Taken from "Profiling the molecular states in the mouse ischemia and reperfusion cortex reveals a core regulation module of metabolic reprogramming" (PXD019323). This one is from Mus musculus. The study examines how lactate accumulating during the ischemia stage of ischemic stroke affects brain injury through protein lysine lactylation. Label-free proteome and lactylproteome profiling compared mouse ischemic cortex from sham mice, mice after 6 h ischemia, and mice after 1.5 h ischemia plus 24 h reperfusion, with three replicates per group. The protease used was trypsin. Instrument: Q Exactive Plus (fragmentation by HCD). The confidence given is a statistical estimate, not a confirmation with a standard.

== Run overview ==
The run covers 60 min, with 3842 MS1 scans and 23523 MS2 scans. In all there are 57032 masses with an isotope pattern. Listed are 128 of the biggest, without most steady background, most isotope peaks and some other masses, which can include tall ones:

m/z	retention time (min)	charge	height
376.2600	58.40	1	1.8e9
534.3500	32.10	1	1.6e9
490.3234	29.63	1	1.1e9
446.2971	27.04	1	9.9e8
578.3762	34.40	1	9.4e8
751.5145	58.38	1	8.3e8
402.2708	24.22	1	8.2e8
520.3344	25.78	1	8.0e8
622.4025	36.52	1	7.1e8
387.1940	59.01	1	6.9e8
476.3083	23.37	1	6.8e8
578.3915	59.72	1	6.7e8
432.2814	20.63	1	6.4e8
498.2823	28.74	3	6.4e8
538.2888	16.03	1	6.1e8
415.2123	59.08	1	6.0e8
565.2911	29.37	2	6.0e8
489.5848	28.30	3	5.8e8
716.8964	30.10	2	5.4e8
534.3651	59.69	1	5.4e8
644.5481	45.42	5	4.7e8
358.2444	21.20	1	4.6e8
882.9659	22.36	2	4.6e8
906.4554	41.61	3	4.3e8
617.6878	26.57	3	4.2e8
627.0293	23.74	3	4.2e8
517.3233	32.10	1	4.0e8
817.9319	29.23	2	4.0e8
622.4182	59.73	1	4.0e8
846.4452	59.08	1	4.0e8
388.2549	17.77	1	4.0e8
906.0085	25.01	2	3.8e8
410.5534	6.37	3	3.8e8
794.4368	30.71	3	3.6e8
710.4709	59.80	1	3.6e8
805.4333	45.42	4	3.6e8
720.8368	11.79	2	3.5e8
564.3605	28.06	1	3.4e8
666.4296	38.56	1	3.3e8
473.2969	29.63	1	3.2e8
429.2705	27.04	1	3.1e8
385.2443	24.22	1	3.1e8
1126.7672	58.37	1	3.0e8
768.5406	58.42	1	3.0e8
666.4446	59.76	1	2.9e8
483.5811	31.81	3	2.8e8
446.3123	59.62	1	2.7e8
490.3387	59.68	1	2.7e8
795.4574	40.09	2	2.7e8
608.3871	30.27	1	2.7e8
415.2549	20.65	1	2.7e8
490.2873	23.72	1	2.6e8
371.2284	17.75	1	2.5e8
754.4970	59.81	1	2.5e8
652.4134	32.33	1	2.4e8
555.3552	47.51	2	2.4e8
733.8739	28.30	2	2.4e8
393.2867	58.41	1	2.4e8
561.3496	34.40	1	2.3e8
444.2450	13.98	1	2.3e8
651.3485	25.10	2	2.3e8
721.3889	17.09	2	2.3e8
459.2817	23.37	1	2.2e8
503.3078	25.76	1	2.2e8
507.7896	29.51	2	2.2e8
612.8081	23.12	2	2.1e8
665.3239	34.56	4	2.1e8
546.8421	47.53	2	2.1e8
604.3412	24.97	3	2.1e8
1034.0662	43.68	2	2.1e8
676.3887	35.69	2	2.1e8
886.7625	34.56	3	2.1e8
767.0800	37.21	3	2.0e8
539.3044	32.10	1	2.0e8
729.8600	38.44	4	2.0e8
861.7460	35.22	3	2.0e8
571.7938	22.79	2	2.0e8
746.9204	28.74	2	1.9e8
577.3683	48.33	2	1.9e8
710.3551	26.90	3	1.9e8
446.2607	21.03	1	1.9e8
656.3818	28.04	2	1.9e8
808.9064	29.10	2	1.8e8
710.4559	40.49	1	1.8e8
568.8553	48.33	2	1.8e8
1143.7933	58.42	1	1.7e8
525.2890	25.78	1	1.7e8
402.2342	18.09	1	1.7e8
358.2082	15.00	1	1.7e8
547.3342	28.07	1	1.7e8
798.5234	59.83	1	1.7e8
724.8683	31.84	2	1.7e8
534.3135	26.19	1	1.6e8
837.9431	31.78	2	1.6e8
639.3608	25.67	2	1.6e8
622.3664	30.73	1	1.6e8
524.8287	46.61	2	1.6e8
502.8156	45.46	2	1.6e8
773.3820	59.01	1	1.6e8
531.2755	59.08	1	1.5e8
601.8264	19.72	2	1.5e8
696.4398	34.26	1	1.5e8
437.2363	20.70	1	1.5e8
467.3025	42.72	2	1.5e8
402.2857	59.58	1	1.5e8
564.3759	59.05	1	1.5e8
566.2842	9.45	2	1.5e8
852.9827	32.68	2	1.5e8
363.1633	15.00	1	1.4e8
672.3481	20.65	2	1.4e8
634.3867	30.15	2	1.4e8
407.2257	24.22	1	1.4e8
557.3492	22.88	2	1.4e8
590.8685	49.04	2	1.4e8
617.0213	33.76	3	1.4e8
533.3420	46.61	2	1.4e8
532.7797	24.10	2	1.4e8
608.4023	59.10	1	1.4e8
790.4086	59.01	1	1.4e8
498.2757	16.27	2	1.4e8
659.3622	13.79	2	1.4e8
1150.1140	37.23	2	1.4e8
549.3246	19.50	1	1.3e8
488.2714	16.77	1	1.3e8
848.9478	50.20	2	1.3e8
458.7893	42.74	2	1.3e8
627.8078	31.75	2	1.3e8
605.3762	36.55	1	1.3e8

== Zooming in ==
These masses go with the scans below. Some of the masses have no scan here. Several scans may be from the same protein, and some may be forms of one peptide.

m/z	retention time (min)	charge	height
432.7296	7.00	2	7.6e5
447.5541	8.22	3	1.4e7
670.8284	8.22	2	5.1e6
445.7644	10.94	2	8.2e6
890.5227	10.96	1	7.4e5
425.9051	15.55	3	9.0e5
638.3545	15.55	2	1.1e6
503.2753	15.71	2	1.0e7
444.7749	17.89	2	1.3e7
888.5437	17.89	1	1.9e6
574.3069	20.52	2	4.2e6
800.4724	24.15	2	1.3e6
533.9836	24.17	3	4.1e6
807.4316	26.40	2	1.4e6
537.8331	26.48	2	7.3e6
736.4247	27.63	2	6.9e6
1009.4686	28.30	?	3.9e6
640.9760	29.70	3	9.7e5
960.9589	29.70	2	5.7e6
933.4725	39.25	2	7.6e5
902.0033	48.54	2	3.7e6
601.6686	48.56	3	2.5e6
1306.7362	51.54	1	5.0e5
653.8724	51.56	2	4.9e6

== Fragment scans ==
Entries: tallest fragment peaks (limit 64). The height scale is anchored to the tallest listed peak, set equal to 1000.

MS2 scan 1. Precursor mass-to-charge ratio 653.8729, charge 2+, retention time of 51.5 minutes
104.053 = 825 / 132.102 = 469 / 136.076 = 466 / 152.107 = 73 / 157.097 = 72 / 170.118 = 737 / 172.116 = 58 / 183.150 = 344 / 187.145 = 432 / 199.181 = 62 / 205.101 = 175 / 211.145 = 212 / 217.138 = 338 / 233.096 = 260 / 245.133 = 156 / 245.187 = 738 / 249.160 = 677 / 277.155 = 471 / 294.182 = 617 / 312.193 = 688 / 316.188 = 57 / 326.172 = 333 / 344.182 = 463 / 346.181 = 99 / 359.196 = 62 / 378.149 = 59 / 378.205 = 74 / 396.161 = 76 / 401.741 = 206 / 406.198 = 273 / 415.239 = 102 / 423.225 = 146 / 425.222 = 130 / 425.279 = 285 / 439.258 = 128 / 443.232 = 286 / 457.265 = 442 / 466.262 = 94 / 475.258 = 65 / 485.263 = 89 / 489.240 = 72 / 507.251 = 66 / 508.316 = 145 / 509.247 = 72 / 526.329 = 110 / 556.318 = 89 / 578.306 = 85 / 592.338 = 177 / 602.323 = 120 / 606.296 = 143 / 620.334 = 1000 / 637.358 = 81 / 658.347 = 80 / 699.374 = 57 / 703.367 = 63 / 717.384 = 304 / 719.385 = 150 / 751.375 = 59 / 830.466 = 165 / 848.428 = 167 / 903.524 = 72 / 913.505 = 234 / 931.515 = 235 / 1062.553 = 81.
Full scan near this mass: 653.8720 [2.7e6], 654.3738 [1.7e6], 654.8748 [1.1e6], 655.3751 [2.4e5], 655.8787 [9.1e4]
Ions assigned: 132.102 -> y1; 245.187 -> y2; 277.155 -> b2; 406.198 -> b3; 620.334 -> b4; 717.384 -> b5; 359.196 -> b5²⁺; 830.466 -> b6; 931.515 -> b7; 466.262 -> b7²⁺; 1062.553 -> b8; 602.323 -> b4-H2O; 699.374 -> b5-H2O; 913.505 -> b7-H2O; 249.160 -> a2; 378.205 -> a3; 592.338 -> a4; 903.524 -> a7; 183.150 -> internal PI-CO; 205.101 -> internal TM-CO; 211.145 -> internal PI; 217.138 -> internal ML-CO; 233.096 -> internal TM; 245.133 -> internal ML; 312.193 -> internal K(hib)P; 316.188 -> internal EK(hib)-CO; 326.172 -> internal EK(hib)-H2O; 344.182 -> internal EK(hib); 346.181 -> internal ITM; 425.279 -> internal K(hib)PI; 439.258 -> internal LEK(hib)-H2O; 443.232 -> internal PITM; 457.265 -> internal LEK(hib); 526.329 -> internal K(hib)PIT; 556.318 -> internal PITML; 104.053 -> immonium M; 136.076 -> immonium Y
Proposed peptides:
  YLEK(hib)PITMLL | highly likely
From: Dihydrolipoyllysine-residue acetyltransferase component of pyruvate dehydrogenase complex, mitochondrial (Dlat, Q8BMF4)

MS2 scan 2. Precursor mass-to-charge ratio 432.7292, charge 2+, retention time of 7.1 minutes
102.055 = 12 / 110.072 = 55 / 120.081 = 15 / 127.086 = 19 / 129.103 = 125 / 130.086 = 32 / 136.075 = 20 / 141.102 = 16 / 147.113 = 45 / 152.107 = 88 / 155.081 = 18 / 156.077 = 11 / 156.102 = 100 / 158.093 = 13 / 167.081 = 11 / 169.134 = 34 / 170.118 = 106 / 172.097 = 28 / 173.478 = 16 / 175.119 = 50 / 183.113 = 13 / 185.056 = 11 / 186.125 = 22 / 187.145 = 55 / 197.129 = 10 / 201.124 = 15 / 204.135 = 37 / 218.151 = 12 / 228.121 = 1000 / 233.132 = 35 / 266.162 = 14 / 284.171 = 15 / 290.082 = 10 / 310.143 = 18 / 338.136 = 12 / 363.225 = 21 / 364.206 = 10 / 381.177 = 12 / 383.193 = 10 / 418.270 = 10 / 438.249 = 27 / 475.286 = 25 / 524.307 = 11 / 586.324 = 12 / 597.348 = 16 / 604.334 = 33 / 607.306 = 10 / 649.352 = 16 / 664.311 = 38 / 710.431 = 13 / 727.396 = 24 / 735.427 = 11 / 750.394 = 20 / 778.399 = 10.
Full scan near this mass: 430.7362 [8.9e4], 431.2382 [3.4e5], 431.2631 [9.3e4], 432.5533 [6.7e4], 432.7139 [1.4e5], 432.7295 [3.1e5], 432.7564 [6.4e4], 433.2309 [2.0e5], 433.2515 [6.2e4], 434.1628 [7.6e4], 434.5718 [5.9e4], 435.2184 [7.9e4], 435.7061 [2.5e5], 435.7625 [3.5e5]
Ions assigned: 147.113 -> y1; 204.135 -> y2; 418.270 -> y3; 475.286 -> y4; 604.334 -> y5; 129.103 -> y1-H2O; 130.086 -> y1-NH3; 186.125 -> y2-H2O; 586.324 -> y5-H2O; 197.129 -> b2-CH4SO; 383.193 -> b4-CH4SO; 233.132 -> a2; 102.055 -> immonium E
Proposed peptides:
  M(ox)LEGK(hib)GK | about even
From: Dihydrolipoyllysine-residue acetyltransferase component of pyruvate dehydrogenase complex, mitochondrial (Dlat, Q8BMF4), if the peptide is right

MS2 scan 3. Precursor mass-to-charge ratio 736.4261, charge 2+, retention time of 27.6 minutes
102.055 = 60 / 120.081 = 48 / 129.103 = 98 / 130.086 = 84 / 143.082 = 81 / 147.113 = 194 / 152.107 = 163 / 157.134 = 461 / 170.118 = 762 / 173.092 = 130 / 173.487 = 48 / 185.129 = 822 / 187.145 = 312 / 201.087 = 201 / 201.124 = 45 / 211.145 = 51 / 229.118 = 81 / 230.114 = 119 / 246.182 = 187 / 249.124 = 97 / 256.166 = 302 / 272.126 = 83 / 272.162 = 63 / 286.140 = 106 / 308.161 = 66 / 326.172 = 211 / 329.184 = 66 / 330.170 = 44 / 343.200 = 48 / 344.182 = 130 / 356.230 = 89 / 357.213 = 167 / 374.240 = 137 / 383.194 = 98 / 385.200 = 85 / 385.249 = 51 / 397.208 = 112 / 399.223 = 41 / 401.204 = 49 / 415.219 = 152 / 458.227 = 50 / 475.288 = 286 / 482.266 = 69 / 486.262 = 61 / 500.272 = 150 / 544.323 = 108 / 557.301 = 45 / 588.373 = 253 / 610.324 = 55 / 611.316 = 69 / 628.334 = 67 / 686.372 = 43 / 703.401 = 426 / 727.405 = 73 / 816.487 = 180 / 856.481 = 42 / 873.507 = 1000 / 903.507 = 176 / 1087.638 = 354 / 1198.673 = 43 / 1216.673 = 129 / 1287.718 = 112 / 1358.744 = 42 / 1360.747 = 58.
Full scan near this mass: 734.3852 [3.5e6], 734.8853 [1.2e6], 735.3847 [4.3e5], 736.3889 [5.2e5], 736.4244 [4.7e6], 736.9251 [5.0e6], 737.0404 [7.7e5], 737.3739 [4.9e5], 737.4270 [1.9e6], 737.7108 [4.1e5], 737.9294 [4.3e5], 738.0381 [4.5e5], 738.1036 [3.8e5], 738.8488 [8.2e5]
Ions assigned: 147.113 -> y1; 246.182 -> y2; 374.240 -> y3; 475.288 -> y4; 588.373 -> y5; 703.401 -> y6; 816.487 -> y7; 873.507 -> y8; 1087.638 -> y9; 544.323 -> y9²⁺; 1216.673 -> y10; 1287.718 -> y11; 1358.744 -> y12; 185.129 -> b2; 256.166 -> b3; 129.103 -> y1-H2O; 130.086 -> y1-NH3; 356.230 -> y3-H2O; 357.213 -> y3-NH3; 686.372 -> y6-NH3; 343.200 -> y6-H2O²⁺; 856.481 -> y8-NH3; 1198.673 -> y10-H2O; 157.134 -> a2; 143.082 -> internal AA; 173.092 -> internal AE-CO; 201.087 -> internal AE; 201.124 -> internal ID-CO; 229.118 -> internal ID; 230.114 -> internal TQ; 272.126 -> internal AAE; 272.162 -> internal K(hib)G; 286.140 -> internal GID; 326.172 -> internal EK(hib)-H2O; 329.184 -> internal TQV; 344.182 -> internal EK(hib); 383.194 -> internal EK(hib)G-H2O; 397.208 -> internal AEK(hib)-H2O; 399.223 -> internal GIDL; 401.204 -> internal EK(hib)G; 415.219 -> internal AEK(hib); 458.227 -> internal DLTQ; 500.272 -> internal K(hib)GID; 102.055 -> immonium E
Proposed peptides:
  LAAEK(hib)GIDLTQVK | highly likely
From: Dihydrolipoyllysine-residue acetyltransferase component of pyruvate dehydrogenase complex, mitochondrial (Dlat, Q8BMF4)

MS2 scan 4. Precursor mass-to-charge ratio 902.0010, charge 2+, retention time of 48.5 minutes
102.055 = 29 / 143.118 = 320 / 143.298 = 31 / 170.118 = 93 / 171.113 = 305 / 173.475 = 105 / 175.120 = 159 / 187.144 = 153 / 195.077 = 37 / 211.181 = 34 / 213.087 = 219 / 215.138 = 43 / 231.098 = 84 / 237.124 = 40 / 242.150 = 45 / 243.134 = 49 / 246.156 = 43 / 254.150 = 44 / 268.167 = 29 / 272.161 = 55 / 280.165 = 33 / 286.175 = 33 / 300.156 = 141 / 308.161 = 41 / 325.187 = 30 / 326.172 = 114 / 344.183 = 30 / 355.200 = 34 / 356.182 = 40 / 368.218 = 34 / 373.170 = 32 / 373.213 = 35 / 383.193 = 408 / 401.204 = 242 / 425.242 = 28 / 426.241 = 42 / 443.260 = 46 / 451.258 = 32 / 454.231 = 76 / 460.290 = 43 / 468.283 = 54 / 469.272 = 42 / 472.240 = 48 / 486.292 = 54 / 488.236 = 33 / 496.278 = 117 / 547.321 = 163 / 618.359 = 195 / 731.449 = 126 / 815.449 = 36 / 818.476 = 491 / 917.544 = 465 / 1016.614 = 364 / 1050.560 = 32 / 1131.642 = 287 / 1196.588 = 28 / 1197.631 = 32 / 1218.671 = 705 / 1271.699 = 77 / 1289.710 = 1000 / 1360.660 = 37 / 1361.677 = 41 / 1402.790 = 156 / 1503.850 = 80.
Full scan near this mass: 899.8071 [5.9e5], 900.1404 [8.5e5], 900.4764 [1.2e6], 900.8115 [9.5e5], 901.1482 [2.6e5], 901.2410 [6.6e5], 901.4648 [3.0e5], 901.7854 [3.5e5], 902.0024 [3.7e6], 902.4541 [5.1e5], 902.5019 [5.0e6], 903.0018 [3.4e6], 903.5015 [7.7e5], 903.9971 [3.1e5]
Ions assigned: 175.120 -> y1; 246.156 -> y2; 460.290 -> y3; 547.321 -> y4; 618.359 -> y5; 731.449 -> y6; 818.476 -> y7; 917.544 -> y8; 1016.614 -> y9; 1131.642 -> y10; 1218.671 -> y11; 1289.710 -> y12; 1402.790 -> y13; 1503.850 -> y14; 171.113 -> b2; 300.156 -> b3; 401.204 -> b4; 443.260 -> y3-NH3; 1271.699 -> y12-H2O; 383.193 -> b4-H2O; 496.278 -> b5-H2O; 143.118 -> a2; 272.161 -> a3; 187.144 -> internal TI-CO; 213.087 -> internal ET-H2O; 215.138 -> internal TI; 231.098 -> internal ET; 243.134 -> internal LE; 286.175 -> internal K(hib)A; 326.172 -> internal LET-H2O; 344.183 -> internal LET; 373.170 -> internal ASDV; 486.292 -> internal LASK(hib); 102.055 -> immonium E
Proposed peptides:
  GLETIASDVVSLASK(hib)AR | highly likely
From: Dihydrolipoyllysine-residue acetyltransferase component of pyruvate dehydrogenase complex, mitochondrial (Dlat, Q8BMF4)

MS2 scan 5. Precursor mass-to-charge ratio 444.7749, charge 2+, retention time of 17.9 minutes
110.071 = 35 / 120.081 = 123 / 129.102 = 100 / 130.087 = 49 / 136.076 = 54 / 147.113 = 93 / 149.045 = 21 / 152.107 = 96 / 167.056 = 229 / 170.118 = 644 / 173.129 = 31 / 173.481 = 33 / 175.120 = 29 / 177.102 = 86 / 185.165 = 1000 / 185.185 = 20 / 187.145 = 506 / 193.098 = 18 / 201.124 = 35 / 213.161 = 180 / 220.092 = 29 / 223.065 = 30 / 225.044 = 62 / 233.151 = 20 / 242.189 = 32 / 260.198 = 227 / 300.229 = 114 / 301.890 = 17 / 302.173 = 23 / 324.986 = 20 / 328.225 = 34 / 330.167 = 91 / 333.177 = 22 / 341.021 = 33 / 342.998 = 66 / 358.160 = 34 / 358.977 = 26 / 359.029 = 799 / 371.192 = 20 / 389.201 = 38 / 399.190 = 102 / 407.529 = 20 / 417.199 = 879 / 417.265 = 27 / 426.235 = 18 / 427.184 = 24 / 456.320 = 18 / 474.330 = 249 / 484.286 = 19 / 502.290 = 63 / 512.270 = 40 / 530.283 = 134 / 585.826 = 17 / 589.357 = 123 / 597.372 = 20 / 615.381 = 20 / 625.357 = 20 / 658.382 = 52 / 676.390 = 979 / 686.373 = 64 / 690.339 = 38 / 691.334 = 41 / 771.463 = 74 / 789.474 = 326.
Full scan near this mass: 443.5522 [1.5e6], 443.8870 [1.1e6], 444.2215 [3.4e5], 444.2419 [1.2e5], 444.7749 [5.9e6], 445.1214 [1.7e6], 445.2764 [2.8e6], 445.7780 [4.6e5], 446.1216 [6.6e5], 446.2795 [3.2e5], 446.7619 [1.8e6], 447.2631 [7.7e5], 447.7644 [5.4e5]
Ions assigned: 147.113 -> y1; 260.198 -> y2; 474.330 -> y3; 589.357 -> y4; 676.390 -> y5; 789.474 -> y6; 213.161 -> b2; 129.102 -> y1-H2O; 130.087 -> y1-NH3; 242.189 -> y2-H2O; 456.320 -> y3-H2O; 658.382 -> y5-H2O; 771.463 -> y6-H2O; 185.165 -> a2; 399.190 -> internal SDK(hib)-H2O; 417.199 -> internal SDK(hib); 530.283 -> internal LSDK(hib)
Proposed peptides:
  VLSDK(hib)LK | highly likely
From: Tropomyosin alpha-1 chain (Tpm1, P58771)

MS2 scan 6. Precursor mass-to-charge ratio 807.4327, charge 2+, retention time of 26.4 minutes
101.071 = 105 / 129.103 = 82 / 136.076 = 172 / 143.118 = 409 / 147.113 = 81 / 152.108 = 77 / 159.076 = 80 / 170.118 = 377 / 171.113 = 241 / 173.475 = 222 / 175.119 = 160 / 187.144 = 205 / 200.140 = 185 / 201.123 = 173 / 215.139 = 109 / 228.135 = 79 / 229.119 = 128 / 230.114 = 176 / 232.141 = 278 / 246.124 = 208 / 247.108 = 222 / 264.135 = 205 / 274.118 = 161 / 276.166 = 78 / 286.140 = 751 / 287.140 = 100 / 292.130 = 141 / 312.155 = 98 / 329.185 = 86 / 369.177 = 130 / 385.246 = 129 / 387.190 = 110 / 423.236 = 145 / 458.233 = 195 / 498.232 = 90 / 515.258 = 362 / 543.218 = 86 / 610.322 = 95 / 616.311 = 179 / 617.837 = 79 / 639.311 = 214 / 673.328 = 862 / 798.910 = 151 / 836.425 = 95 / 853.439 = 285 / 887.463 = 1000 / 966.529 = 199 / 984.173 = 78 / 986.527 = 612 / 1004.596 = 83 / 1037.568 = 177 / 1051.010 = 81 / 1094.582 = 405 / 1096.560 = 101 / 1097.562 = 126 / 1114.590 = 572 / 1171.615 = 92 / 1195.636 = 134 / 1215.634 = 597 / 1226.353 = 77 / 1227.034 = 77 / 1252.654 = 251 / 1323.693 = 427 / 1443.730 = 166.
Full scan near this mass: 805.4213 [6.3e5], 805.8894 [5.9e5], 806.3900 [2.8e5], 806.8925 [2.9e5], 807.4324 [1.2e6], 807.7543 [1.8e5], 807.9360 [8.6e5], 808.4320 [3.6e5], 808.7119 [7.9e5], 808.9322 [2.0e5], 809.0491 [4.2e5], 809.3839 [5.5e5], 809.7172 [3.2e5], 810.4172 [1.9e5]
Ions assigned: 175.119 -> y1; 232.141 -> y2; 458.233 -> y4; 515.258 -> y5; 616.311 -> y6; 673.328 -> y7; 887.463 -> y8; 986.527 -> y9; 1114.590 -> y10; 1215.634 -> y11; 171.113 -> b2; 286.140 -> b3; 498.232 -> y5-NH3; 1097.562 -> y10-NH3; 610.322 -> b6-H2O; 143.118 -> a2; 798.910 -> precursor-NH3²⁺; 159.076 -> internal GT; 187.144 -> internal LT-CO; 200.140 -> internal QV-CO; 201.123 -> internal ID-CO; 215.139 -> internal LT; 228.135 -> internal QV; 229.119 -> internal ID; 230.114 -> internal TQ; 329.185 -> internal TQV; 101.071 -> immonium Q
Proposed peptides:
  GIDLTQVK(hib)GTGPEGR | highly likely
From: Dihydrolipoyllysine-residue acetyltransferase component of pyruvate dehydrogenase complex, mitochondrial (Dlat, Q8BMF4)

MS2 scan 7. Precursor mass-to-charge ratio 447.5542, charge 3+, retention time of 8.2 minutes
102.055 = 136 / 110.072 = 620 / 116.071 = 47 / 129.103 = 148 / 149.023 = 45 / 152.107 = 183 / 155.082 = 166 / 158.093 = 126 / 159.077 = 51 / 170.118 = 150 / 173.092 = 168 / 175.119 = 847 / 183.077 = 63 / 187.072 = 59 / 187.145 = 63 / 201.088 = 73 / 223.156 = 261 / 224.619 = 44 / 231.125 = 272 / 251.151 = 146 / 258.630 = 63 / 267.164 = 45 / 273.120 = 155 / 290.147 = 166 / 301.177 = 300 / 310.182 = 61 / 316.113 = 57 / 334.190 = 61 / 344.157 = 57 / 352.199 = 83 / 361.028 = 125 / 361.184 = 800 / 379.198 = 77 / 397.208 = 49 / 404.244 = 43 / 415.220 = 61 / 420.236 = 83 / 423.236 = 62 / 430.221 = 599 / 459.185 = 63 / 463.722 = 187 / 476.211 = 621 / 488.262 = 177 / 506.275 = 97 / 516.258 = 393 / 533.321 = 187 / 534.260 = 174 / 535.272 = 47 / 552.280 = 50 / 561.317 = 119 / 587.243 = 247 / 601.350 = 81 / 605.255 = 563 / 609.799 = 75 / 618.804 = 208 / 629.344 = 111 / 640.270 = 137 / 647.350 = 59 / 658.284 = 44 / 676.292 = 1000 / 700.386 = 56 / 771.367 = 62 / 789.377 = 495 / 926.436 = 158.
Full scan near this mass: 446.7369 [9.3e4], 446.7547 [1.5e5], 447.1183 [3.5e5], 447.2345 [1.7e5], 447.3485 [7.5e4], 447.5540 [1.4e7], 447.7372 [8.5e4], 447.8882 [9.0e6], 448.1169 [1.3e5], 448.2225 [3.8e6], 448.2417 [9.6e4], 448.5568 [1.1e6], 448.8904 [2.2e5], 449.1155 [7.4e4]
Ions assigned: 175.119 -> y1; 290.147 -> y2; 361.184 -> y3; 476.211 -> y4; 605.255 -> y5; 676.292 -> y6; 789.377 -> y7; 926.436 -> y8; 463.722 -> y8²⁺; 201.088 -> b2; 415.220 -> b3; 552.280 -> b4; 158.093 -> y1-NH3; 273.120 -> y2-NH3; 344.157 -> y3-NH3; 459.185 -> y4-NH3; 587.243 -> y5-H2O; 658.284 -> y6-H2O; 771.367 -> y7-H2O; 183.077 -> b2-H2O; 397.208 -> b3-H2O; 647.350 -> b5-H2O; 102.055 -> a1; 173.092 -> a2; 159.077 -> internal DA-CO; 187.072 -> internal DA; 223.156 -> internal HI-CO; 251.151 -> internal HI; 316.113 -> internal AED; 352.199 -> internal K(hib)H; 423.236 -> internal AK(hib)H; 110.072 -> immonium H
Proposed peptides:
  EAK(hib)HIAEDADR | highly likely
From: Tropomyosin alpha-1 chain (Tpm1, P58771)

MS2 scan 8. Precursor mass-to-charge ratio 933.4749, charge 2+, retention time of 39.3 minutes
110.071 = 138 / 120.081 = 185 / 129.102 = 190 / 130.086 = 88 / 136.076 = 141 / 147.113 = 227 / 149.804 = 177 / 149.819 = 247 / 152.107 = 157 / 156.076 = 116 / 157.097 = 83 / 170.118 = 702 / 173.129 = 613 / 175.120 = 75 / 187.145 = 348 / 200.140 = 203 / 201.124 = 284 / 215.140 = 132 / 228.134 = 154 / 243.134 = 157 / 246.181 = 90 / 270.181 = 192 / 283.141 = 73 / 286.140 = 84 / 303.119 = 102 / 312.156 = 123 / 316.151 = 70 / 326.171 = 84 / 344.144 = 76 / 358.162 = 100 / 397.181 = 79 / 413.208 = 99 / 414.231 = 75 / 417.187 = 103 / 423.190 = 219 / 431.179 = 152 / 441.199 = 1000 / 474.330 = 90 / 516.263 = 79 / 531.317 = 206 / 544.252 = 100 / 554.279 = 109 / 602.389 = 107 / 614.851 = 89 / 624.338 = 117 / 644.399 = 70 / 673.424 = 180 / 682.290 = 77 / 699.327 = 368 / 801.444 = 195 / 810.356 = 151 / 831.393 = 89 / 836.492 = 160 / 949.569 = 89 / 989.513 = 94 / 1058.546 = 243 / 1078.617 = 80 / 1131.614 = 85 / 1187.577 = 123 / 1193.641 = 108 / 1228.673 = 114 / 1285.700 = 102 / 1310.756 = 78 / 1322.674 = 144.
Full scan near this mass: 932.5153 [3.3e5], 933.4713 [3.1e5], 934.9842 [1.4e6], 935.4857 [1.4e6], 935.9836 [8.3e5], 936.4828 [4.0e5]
Ions assigned: 147.113 -> y1; 474.330 -> y3; 602.389 -> y4; 673.424 -> y5; 836.492 -> y6; 949.569 -> y7; 1078.617 -> y8; 1193.641 -> y9; 1322.674 -> y10; 201.124 -> b2; 316.151 -> b3; 431.179 -> b4; 129.102 -> y1-H2O; 130.086 -> y1-NH3; 173.129 -> a2; 344.144 -> internal IDD; 358.162 -> internal DLE; 136.076 -> immonium Y
Proposed peptides:
  SIDDLEDELYAQK(hib)LK | highly likely
From: Tropomyosin alpha-1 chain (Tpm1, P58771)

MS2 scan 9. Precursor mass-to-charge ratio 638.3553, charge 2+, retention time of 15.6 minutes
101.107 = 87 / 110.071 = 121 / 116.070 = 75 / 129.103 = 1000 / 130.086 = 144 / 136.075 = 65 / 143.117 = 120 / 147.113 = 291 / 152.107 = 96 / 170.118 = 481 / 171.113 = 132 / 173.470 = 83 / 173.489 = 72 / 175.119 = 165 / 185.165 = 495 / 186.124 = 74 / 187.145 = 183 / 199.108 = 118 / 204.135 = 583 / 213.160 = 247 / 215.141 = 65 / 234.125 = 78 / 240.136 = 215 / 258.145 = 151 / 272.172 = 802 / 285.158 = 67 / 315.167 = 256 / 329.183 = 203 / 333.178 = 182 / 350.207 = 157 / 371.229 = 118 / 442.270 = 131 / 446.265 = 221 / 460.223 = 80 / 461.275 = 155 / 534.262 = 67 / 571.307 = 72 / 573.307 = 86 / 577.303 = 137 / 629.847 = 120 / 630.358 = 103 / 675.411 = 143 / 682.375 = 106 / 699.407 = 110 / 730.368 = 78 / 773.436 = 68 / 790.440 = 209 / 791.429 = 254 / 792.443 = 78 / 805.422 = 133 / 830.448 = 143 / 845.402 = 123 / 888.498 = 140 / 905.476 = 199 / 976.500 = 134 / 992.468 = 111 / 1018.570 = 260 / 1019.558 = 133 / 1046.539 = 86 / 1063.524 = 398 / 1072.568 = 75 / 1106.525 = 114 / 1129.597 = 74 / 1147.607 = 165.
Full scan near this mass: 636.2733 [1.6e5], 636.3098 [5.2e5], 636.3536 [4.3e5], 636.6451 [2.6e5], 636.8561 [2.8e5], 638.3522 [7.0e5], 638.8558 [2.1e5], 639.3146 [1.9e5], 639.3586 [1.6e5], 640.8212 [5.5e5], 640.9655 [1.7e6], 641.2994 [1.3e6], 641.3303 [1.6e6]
Ions assigned: 147.113 -> y1; 204.135 -> y2; 333.178 -> y3; 446.265 -> y4; 577.303 -> y5; 791.429 -> y6; 905.476 -> y7; 1018.570 -> y8; 1147.607 -> y9; 258.145 -> b2; 371.229 -> b3; 699.407 -> b5; 350.207 -> b5²⁺; 830.448 -> b6; 1072.568 -> b8; 1129.597 -> b9; 129.103 -> y1-H2O; 130.086 -> y1-NH3; 186.124 -> y2-H2O; 315.167 -> y3-H2O; 240.136 -> b2-H2O; 682.375 -> b5-NH3; 101.107 -> a1; 629.847 -> precursor-NH3²⁺; 442.270 -> internal LNK(hib); 460.223 -> internal NK(hib)M; 571.307 -> internal ELNK(hib); 573.307 -> internal LNK(hib)M
Proposed peptides:
  KELNK(hib)MLEGK | highly likely
From: Dihydrolipoyllysine-residue acetyltransferase component of pyruvate dehydrogenase complex, mitochondrial (Dlat, Q8BMF4)

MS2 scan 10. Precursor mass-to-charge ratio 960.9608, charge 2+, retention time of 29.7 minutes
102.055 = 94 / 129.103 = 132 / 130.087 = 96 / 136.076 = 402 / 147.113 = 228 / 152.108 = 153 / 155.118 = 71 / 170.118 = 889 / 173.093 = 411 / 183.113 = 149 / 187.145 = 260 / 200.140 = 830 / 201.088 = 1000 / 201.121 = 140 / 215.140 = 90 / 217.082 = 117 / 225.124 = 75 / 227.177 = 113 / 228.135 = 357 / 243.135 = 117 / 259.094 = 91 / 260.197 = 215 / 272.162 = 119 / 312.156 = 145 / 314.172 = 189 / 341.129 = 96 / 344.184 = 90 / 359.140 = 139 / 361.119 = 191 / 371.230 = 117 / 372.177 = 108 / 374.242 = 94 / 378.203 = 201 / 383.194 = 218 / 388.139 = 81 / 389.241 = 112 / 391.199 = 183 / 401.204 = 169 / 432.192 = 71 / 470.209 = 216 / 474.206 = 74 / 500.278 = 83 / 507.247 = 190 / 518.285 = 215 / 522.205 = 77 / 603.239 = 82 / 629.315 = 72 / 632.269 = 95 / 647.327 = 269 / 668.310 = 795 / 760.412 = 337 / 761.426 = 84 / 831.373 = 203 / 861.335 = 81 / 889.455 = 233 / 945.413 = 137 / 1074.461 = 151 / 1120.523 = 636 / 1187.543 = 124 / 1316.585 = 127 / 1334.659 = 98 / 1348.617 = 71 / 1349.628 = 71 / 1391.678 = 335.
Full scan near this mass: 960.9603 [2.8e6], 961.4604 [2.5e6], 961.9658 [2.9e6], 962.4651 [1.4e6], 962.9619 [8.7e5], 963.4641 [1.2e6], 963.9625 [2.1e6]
Ions assigned: 147.113 -> y1; 260.197 -> y2; 389.241 -> y3; 518.285 -> y4; 647.327 -> y5; 760.412 -> y6; 889.455 -> y7; 1120.523 -> y9; 1334.659 -> y10; 1391.678 -> y11; 201.088 -> b2; 314.172 -> b3; 401.204 -> b4; 831.373 -> b14²⁺; 129.103 -> y1-H2O; 130.087 -> y1-NH3; 371.230 -> y3-H2O; 500.278 -> y4-H2O; 629.315 -> y5-H2O; 383.194 -> b4-H2O; 173.093 -> a2; 361.119 -> internal C(cam)AE; 372.177 -> internal ELE; 388.139 -> internal EEE; 432.192 -> internal GK(hib)C(cam); 474.206 -> internal C(cam)AEL; 102.055 -> immonium E
Proposed peptides:
  AELSEGK(hib)C(cam)AELEEELK | highly likely
From: Tropomyosin alpha-1 chain (Tpm1, P58771)

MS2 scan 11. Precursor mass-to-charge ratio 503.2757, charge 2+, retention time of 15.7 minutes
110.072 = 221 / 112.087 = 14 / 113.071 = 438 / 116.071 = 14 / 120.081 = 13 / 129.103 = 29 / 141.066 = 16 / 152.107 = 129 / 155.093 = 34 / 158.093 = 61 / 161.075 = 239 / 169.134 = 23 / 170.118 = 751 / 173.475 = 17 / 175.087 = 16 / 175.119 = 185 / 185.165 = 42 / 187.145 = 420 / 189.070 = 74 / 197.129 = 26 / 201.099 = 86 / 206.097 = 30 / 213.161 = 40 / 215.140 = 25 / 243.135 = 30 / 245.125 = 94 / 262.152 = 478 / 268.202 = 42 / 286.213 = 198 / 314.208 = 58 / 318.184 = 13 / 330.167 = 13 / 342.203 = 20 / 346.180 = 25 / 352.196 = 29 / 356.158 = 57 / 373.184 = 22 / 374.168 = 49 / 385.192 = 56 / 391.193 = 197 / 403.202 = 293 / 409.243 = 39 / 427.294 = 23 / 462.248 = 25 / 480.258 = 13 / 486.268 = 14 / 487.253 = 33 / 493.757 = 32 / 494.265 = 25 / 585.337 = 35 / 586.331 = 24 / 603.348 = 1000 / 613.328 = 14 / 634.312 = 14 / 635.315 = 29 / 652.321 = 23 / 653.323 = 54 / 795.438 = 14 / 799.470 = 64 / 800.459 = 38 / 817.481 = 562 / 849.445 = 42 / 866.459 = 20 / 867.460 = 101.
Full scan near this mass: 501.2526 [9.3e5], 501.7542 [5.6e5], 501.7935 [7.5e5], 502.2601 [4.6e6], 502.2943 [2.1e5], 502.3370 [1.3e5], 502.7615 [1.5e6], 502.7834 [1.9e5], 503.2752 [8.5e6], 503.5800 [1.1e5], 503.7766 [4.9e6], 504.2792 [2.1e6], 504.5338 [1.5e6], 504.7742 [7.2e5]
Ions assigned: 175.119 -> y1; 262.152 -> y2; 391.193 -> y3; 603.348 -> y5; 817.481 -> y6; 409.243 -> y6²⁺; 189.070 -> b2; 403.202 -> b3; 158.093 -> y1-NH3; 245.125 -> y2-NH3; 373.184 -> y3-H2O; 374.168 -> y3-NH3; 486.268 -> y4-H2O; 487.253 -> y4-NH3; 585.337 -> y5-H2O; 799.470 -> y6-H2O; 800.459 -> y6-NH3; 385.192 -> b3-H2O; 161.075 -> a2; 494.265 -> precursor-H2O²⁺; 185.165 -> internal VI-CO; 213.161 -> internal VI; 215.140 -> internal IE-CO; 243.135 -> internal IE; 286.213 -> internal K(hib)V-CO; 314.208 -> internal K(hib)V; 318.184 -> internal MK(hib)-CO; 330.167 -> internal IES; 342.203 -> internal VIE; 346.180 -> internal MK(hib); 427.294 -> internal K(hib)VI; 112.087 -> immonium R-NH3
Proposed peptides:
  GMK(hib)VIESR | highly likely
From: Tropomyosin alpha-1 chain (Tpm1, P58771)

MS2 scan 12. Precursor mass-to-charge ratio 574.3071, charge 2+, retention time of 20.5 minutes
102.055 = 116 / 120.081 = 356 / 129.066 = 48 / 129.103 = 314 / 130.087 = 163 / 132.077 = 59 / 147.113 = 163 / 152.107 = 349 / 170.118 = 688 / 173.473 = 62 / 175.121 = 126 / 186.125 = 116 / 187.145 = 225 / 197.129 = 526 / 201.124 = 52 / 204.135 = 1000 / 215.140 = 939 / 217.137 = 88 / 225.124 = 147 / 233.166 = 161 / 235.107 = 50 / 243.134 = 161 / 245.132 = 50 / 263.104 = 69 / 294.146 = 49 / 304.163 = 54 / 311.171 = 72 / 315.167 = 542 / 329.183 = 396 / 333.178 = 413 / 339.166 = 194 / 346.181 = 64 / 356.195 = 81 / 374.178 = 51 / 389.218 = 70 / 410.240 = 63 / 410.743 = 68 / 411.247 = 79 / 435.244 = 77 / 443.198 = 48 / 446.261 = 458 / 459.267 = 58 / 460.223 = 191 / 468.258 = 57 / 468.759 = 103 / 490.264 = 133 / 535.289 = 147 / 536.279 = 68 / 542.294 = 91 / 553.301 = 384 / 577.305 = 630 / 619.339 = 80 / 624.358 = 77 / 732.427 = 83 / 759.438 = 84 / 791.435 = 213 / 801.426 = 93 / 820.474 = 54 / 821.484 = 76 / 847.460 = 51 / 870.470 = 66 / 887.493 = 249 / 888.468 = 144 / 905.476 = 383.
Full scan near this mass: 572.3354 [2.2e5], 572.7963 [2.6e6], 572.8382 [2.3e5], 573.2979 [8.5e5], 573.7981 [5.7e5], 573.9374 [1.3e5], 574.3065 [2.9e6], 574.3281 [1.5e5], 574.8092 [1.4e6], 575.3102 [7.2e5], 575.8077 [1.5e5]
Relative to scan 9, this peptide measures about 128.10 Da lighter. Shared peaks include that scan's y1, y2, y3, y4, y5, y6 and y7. Moved by the same mass: scan 9's b3 to 243.134 (b2 here).
Ions assigned: 147.113 -> y1; 204.135 -> y2; 333.178 -> y3; 446.261 -> y4; 577.305 -> y5; 791.435 -> y6; 905.476 -> y7; 243.134 -> b2; 129.103 -> y1-H2O; 130.087 -> y1-NH3; 186.125 -> y2-H2O; 315.167 -> y3-H2O; 225.124 -> b2-H2O; 339.166 -> b3-H2O; 553.301 -> b4-H2O; 102.055 -> a1; 215.140 -> a2; 329.183 -> a3; 217.137 -> internal ML-CO; 245.132 -> internal ML; 346.181 -> internal K(hib)M; 374.178 -> internal MLE; 459.267 -> internal K(hib)ML; 460.223 -> internal NK(hib)M
Proposed peptides:
  ELNK(hib)MLEGK | highly likely
From: Dihydrolipoyllysine-residue acetyltransferase component of pyruvate dehydrogenase complex, mitochondrial (Dlat, Q8BMF4)

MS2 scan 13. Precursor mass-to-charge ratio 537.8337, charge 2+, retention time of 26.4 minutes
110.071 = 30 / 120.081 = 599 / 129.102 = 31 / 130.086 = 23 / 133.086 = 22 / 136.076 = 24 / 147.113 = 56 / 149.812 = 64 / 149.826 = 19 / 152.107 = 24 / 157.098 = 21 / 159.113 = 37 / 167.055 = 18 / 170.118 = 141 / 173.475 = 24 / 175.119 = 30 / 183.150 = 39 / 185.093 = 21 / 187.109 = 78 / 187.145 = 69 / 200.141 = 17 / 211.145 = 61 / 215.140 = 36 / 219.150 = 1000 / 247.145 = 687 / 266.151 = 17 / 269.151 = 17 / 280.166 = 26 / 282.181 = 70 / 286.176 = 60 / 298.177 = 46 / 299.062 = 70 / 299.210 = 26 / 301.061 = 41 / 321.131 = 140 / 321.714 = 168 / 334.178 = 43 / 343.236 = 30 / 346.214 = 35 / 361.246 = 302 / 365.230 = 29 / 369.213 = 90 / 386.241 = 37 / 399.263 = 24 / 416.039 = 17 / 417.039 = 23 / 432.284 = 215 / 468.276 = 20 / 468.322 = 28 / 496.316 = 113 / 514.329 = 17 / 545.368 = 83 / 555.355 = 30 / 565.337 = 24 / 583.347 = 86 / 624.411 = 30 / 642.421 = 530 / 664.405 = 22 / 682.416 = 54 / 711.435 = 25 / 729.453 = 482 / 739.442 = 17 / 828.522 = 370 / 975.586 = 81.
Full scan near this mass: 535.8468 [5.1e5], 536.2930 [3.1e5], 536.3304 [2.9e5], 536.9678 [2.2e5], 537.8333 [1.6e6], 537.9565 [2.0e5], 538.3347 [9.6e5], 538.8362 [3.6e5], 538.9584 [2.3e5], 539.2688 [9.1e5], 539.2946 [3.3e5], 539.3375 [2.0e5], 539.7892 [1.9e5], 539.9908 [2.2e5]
Ions assigned: 147.113 -> y1; 361.246 -> y2; 432.284 -> y3; 545.368 -> y4; 642.421 -> y5; 321.714 -> y5²⁺; 729.453 -> y6; 365.230 -> y6²⁺; 828.522 -> y7; 975.586 -> y8; 247.145 -> b2; 346.214 -> b3; 129.102 -> y1-H2O; 130.086 -> y1-NH3; 343.236 -> y2-H2O; 219.150 -> a2; 157.098 -> internal SP-CO; 159.113 -> internal VS-CO; 183.150 -> internal PL-CO; 185.093 -> internal SP; 187.109 -> internal VS; 211.145 -> internal PL; 280.166 -> internal SPL-H2O; 282.181 -> internal PLA; 286.176 -> internal AK(hib); 298.177 -> internal SPL; 334.178 -> internal FVS; 369.213 -> internal SPLA; 399.263 -> internal LAK(hib); 496.316 -> internal PLAK(hib); 120.081 -> immonium F
Proposed peptides:
  VFVSPLAK(hib)K | highly likely
From: Dihydrolipoyllysine-residue acetyltransferase component of pyruvate dehydrogenase complex, mitochondrial (Dlat, Q8BMF4)

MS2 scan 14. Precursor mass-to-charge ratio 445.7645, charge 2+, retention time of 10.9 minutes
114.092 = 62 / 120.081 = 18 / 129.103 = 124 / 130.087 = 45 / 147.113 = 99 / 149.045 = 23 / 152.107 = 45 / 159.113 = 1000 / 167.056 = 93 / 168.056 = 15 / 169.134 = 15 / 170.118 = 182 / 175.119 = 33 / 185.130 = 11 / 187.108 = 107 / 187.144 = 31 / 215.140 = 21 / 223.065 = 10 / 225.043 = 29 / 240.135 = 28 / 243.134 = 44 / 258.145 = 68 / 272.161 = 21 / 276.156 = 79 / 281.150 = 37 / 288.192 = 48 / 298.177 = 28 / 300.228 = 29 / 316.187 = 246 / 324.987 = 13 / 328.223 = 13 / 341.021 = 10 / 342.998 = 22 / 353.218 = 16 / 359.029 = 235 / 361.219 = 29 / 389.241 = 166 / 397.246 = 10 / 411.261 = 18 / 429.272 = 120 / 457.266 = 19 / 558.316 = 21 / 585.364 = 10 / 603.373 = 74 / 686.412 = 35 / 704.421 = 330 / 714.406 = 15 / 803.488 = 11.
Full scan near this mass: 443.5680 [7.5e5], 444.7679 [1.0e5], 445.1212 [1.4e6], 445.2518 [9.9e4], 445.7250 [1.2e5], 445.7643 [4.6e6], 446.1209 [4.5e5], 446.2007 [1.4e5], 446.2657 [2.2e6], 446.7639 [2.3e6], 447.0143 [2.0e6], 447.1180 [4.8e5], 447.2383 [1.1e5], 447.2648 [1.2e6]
Ions assigned: 147.113 -> y1; 276.156 -> y2; 389.241 -> y3; 603.373 -> y4; 704.421 -> y5; 803.488 -> y6; 187.108 -> b2; 129.103 -> y1-H2O; 130.087 -> y1-NH3; 258.145 -> y2-H2O; 585.364 -> y4-H2O; 686.412 -> y5-H2O; 243.134 -> b4-NH3²⁺; 159.113 -> a2; 288.192 -> internal TK(hib)-CO; 298.177 -> internal TK(hib)-H2O; 300.228 -> internal K(hib)L-CO; 316.187 -> internal TK(hib); 328.223 -> internal K(hib)L; 411.261 -> internal TK(hib)L-H2O; 429.272 -> internal TK(hib)L; 457.266 -> internal K(hib)LE; 558.316 -> internal TK(hib)LE
Proposed peptides:
  SVTK(hib)LEK | highly likely
From: Tropomyosin alpha-1 chain (Tpm1, P58771)

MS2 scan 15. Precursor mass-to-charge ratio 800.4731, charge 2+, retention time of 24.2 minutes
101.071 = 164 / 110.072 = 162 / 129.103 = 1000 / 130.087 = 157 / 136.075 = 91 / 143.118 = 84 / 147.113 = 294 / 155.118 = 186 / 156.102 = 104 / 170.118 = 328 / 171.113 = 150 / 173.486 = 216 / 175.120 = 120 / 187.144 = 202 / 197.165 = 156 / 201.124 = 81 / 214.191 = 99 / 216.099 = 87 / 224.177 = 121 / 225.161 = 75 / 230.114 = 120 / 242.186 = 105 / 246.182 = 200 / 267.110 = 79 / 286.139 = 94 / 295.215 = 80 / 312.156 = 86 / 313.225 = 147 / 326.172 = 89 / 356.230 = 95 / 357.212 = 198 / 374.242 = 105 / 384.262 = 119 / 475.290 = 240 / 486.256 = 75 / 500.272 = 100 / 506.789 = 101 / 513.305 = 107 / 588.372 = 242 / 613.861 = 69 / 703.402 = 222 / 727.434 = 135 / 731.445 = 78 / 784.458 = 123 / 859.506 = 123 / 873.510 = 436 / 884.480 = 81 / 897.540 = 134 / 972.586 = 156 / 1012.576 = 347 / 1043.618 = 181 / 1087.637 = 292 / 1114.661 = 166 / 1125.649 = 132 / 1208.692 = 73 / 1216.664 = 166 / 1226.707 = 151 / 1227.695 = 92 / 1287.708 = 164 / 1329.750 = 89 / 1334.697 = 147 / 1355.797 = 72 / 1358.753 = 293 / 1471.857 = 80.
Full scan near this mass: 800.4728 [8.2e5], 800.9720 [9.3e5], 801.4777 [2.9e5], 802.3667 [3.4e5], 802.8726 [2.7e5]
Relative to scan 3, this peptide measures about 128.09 Da heavier. Recurring here: scan 3's y4, y5, y6, y8, y9, y10, y11 and y12. Shifted by that mass: scan 3's b2 to 313.225 (b3 here), b3 to 384.262 (b4 here).
Ions assigned: 147.113 -> y1; 246.182 -> y2; 374.242 -> y3; 475.290 -> y4; 588.372 -> y5; 703.402 -> y6; 873.510 -> y8; 1087.637 -> y9; 1216.664 -> y10; 1287.708 -> y11; 1358.753 -> y12; 1471.857 -> y13; 242.186 -> b2; 313.225 -> b3; 384.262 -> b4; 513.305 -> b5; 727.434 -> b6; 784.458 -> b7; 897.540 -> b8; 1012.576 -> b9; 506.789 -> b9²⁺; 1125.649 -> b10; 1226.707 -> b11; 613.861 -> b11²⁺; 129.103 -> y1-H2O; 130.087 -> y1-NH3; 356.230 -> y3-H2O; 357.212 -> y3-NH3; 224.177 -> b2-H2O; 225.161 -> b2-NH3; 295.215 -> b3-H2O; 1208.692 -> b11-H2O; 214.191 -> a2; 143.118 -> internal GI-CO; 171.113 -> internal GI; 230.114 -> internal TQ; 286.139 -> internal GID; 486.256 -> internal AAEK(hib); 500.272 -> internal K(hib)GID; 101.071 -> immonium Q
Proposed peptides:
  KLAAEK(hib)GIDLTQVK | highly likely
From: Dihydrolipoyllysine-residue acetyltransferase component of pyruvate dehydrogenase complex, mitochondrial (Dlat, Q8BMF4)

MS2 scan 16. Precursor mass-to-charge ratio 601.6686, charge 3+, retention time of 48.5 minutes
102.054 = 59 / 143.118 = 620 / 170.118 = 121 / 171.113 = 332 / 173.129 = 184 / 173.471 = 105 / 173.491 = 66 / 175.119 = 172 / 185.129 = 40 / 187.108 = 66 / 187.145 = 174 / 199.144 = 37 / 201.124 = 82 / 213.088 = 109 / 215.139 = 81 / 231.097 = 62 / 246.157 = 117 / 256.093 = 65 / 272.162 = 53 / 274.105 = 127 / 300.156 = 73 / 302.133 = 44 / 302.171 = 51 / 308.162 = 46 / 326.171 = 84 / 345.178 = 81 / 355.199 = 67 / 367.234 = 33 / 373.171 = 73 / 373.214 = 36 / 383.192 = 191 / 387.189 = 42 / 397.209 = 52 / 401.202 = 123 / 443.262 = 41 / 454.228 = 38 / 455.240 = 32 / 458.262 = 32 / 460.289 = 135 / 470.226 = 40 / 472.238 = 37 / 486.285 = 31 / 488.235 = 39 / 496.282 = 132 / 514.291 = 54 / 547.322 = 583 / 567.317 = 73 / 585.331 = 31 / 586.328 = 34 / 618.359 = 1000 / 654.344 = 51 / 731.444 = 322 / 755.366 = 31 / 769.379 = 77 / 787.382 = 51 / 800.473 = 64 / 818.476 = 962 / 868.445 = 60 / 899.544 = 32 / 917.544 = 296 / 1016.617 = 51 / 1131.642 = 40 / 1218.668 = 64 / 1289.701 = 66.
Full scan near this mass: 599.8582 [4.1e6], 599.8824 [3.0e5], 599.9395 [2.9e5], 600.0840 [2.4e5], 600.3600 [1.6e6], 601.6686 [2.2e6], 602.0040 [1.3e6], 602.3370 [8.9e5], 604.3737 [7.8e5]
Same neutral mass as scan 4, in a different charge state and at about the same time. Shared peaks include scan 4's y5, y6, y7, y8, y9, y10, y11 and y12.
Ions assigned: 175.119 -> y1; 246.157 -> y2; 460.289 -> y3; 547.322 -> y4; 618.359 -> y5; 731.444 -> y6; 818.476 -> y7; 917.544 -> y8; 1016.617 -> y9; 1131.642 -> y10; 1218.668 -> y11; 1289.701 -> y12; 171.113 -> b2; 300.156 -> b3; 401.202 -> b4; 514.291 -> b5; 585.331 -> b6; 787.382 -> b8; 443.262 -> y3-NH3; 800.473 -> y7-H2O; 899.544 -> y8-H2O; 383.192 -> b4-H2O; 496.282 -> b5-H2O; 567.317 -> b6-H2O; 654.344 -> b7-H2O; 769.379 -> b8-H2O; 868.445 -> b9-H2O; 143.118 -> a2; 272.162 -> a3; 173.129 -> internal SL-CO; 185.129 -> internal IA; 187.108 -> internal VS; 187.145 -> internal TI-CO; 199.144 -> internal VV; 201.124 -> internal SL; 213.088 -> internal ET-H2O; 215.139 -> internal TI; 231.097 -> internal ET; 256.093 -> internal ASD-H2O; 274.105 -> internal ASD; 302.133 -> internal SDV; 302.171 -> internal SK(hib); 373.171 -> internal ASDV; 387.189 -> internal IASD; 102.054 -> immonium E
Proposed peptides:
  GLETIASDVVSLASK(hib)AR | highly likely
From: Dihydrolipoyllysine-residue acetyltransferase component of pyruvate dehydrogenase complex, mitochondrial (Dlat, Q8BMF4)

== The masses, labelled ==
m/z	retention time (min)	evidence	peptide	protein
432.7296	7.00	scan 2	M(ox)LEGK(hib)GK (only a guess)	Dlat, if the peptide is right
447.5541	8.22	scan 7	EAK(hib)HIAEDADR	Tpm1
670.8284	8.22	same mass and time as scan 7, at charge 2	EAK(hib)HIAEDADR	Tpm1
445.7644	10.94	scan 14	SVTK(hib)LEK	Tpm1
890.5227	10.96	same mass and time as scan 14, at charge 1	SVTK(hib)LEK	Tpm1
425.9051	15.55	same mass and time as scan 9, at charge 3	KELNK(hib)MLEGK	Dlat
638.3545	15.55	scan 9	KELNK(hib)MLEGK	Dlat
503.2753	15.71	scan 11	GMK(hib)VIESR	Tpm1
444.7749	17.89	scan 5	VLSDK(hib)LK	Tpm1
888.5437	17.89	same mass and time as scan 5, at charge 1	VLSDK(hib)LK	Tpm1
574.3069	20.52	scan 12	ELNK(hib)MLEGK	Dlat
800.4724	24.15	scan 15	KLAAEK(hib)GIDLTQVK	Dlat
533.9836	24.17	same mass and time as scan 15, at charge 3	KLAAEK(hib)GIDLTQVK	Dlat
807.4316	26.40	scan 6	GIDLTQVK(hib)GTGPEGR	Dlat
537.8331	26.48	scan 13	VFVSPLAK(hib)K	Dlat
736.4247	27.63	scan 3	LAAEK(hib)GIDLTQVK	Dlat
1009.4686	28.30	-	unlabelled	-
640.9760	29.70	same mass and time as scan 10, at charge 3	AELSEGK(hib)C(cam)AELEEELK	Tpm1
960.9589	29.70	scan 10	AELSEGK(hib)C(cam)AELEEELK	Tpm1
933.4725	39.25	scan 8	SIDDLEDELYAQK(hib)LK	Tpm1
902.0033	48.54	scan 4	GLETIASDVVSLASK(hib)AR	Dlat
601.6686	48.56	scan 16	GLETIASDVVSLASK(hib)AR	Dlat
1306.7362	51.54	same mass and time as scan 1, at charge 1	YLEK(hib)PITMLL	Dlat
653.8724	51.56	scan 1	YLEK(hib)PITMLL	Dlat

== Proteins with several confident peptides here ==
- Scans 1, 3, 4, 6, 9, 12, 13, 15 and 16: 8 peptides of Dihydrolipoyllysine-residue acetyltransferase component of pyruvate dehydrogenase complex, mitochondrial (Dlat, Q8BMF4). These scans cover residues 350-378, 457-466, 528-544 and 633-642 of its 642 residues. Scan 2 may belong here too.
- Scans 5, 7, 8, 10, 11 and 14: 6 peptides of Tropomyosin alpha-1 chain (Tpm1, P58771). These scans cover residues 126-133, 150-160, 183-198, 227-233 and 245-266 of its 284 residues.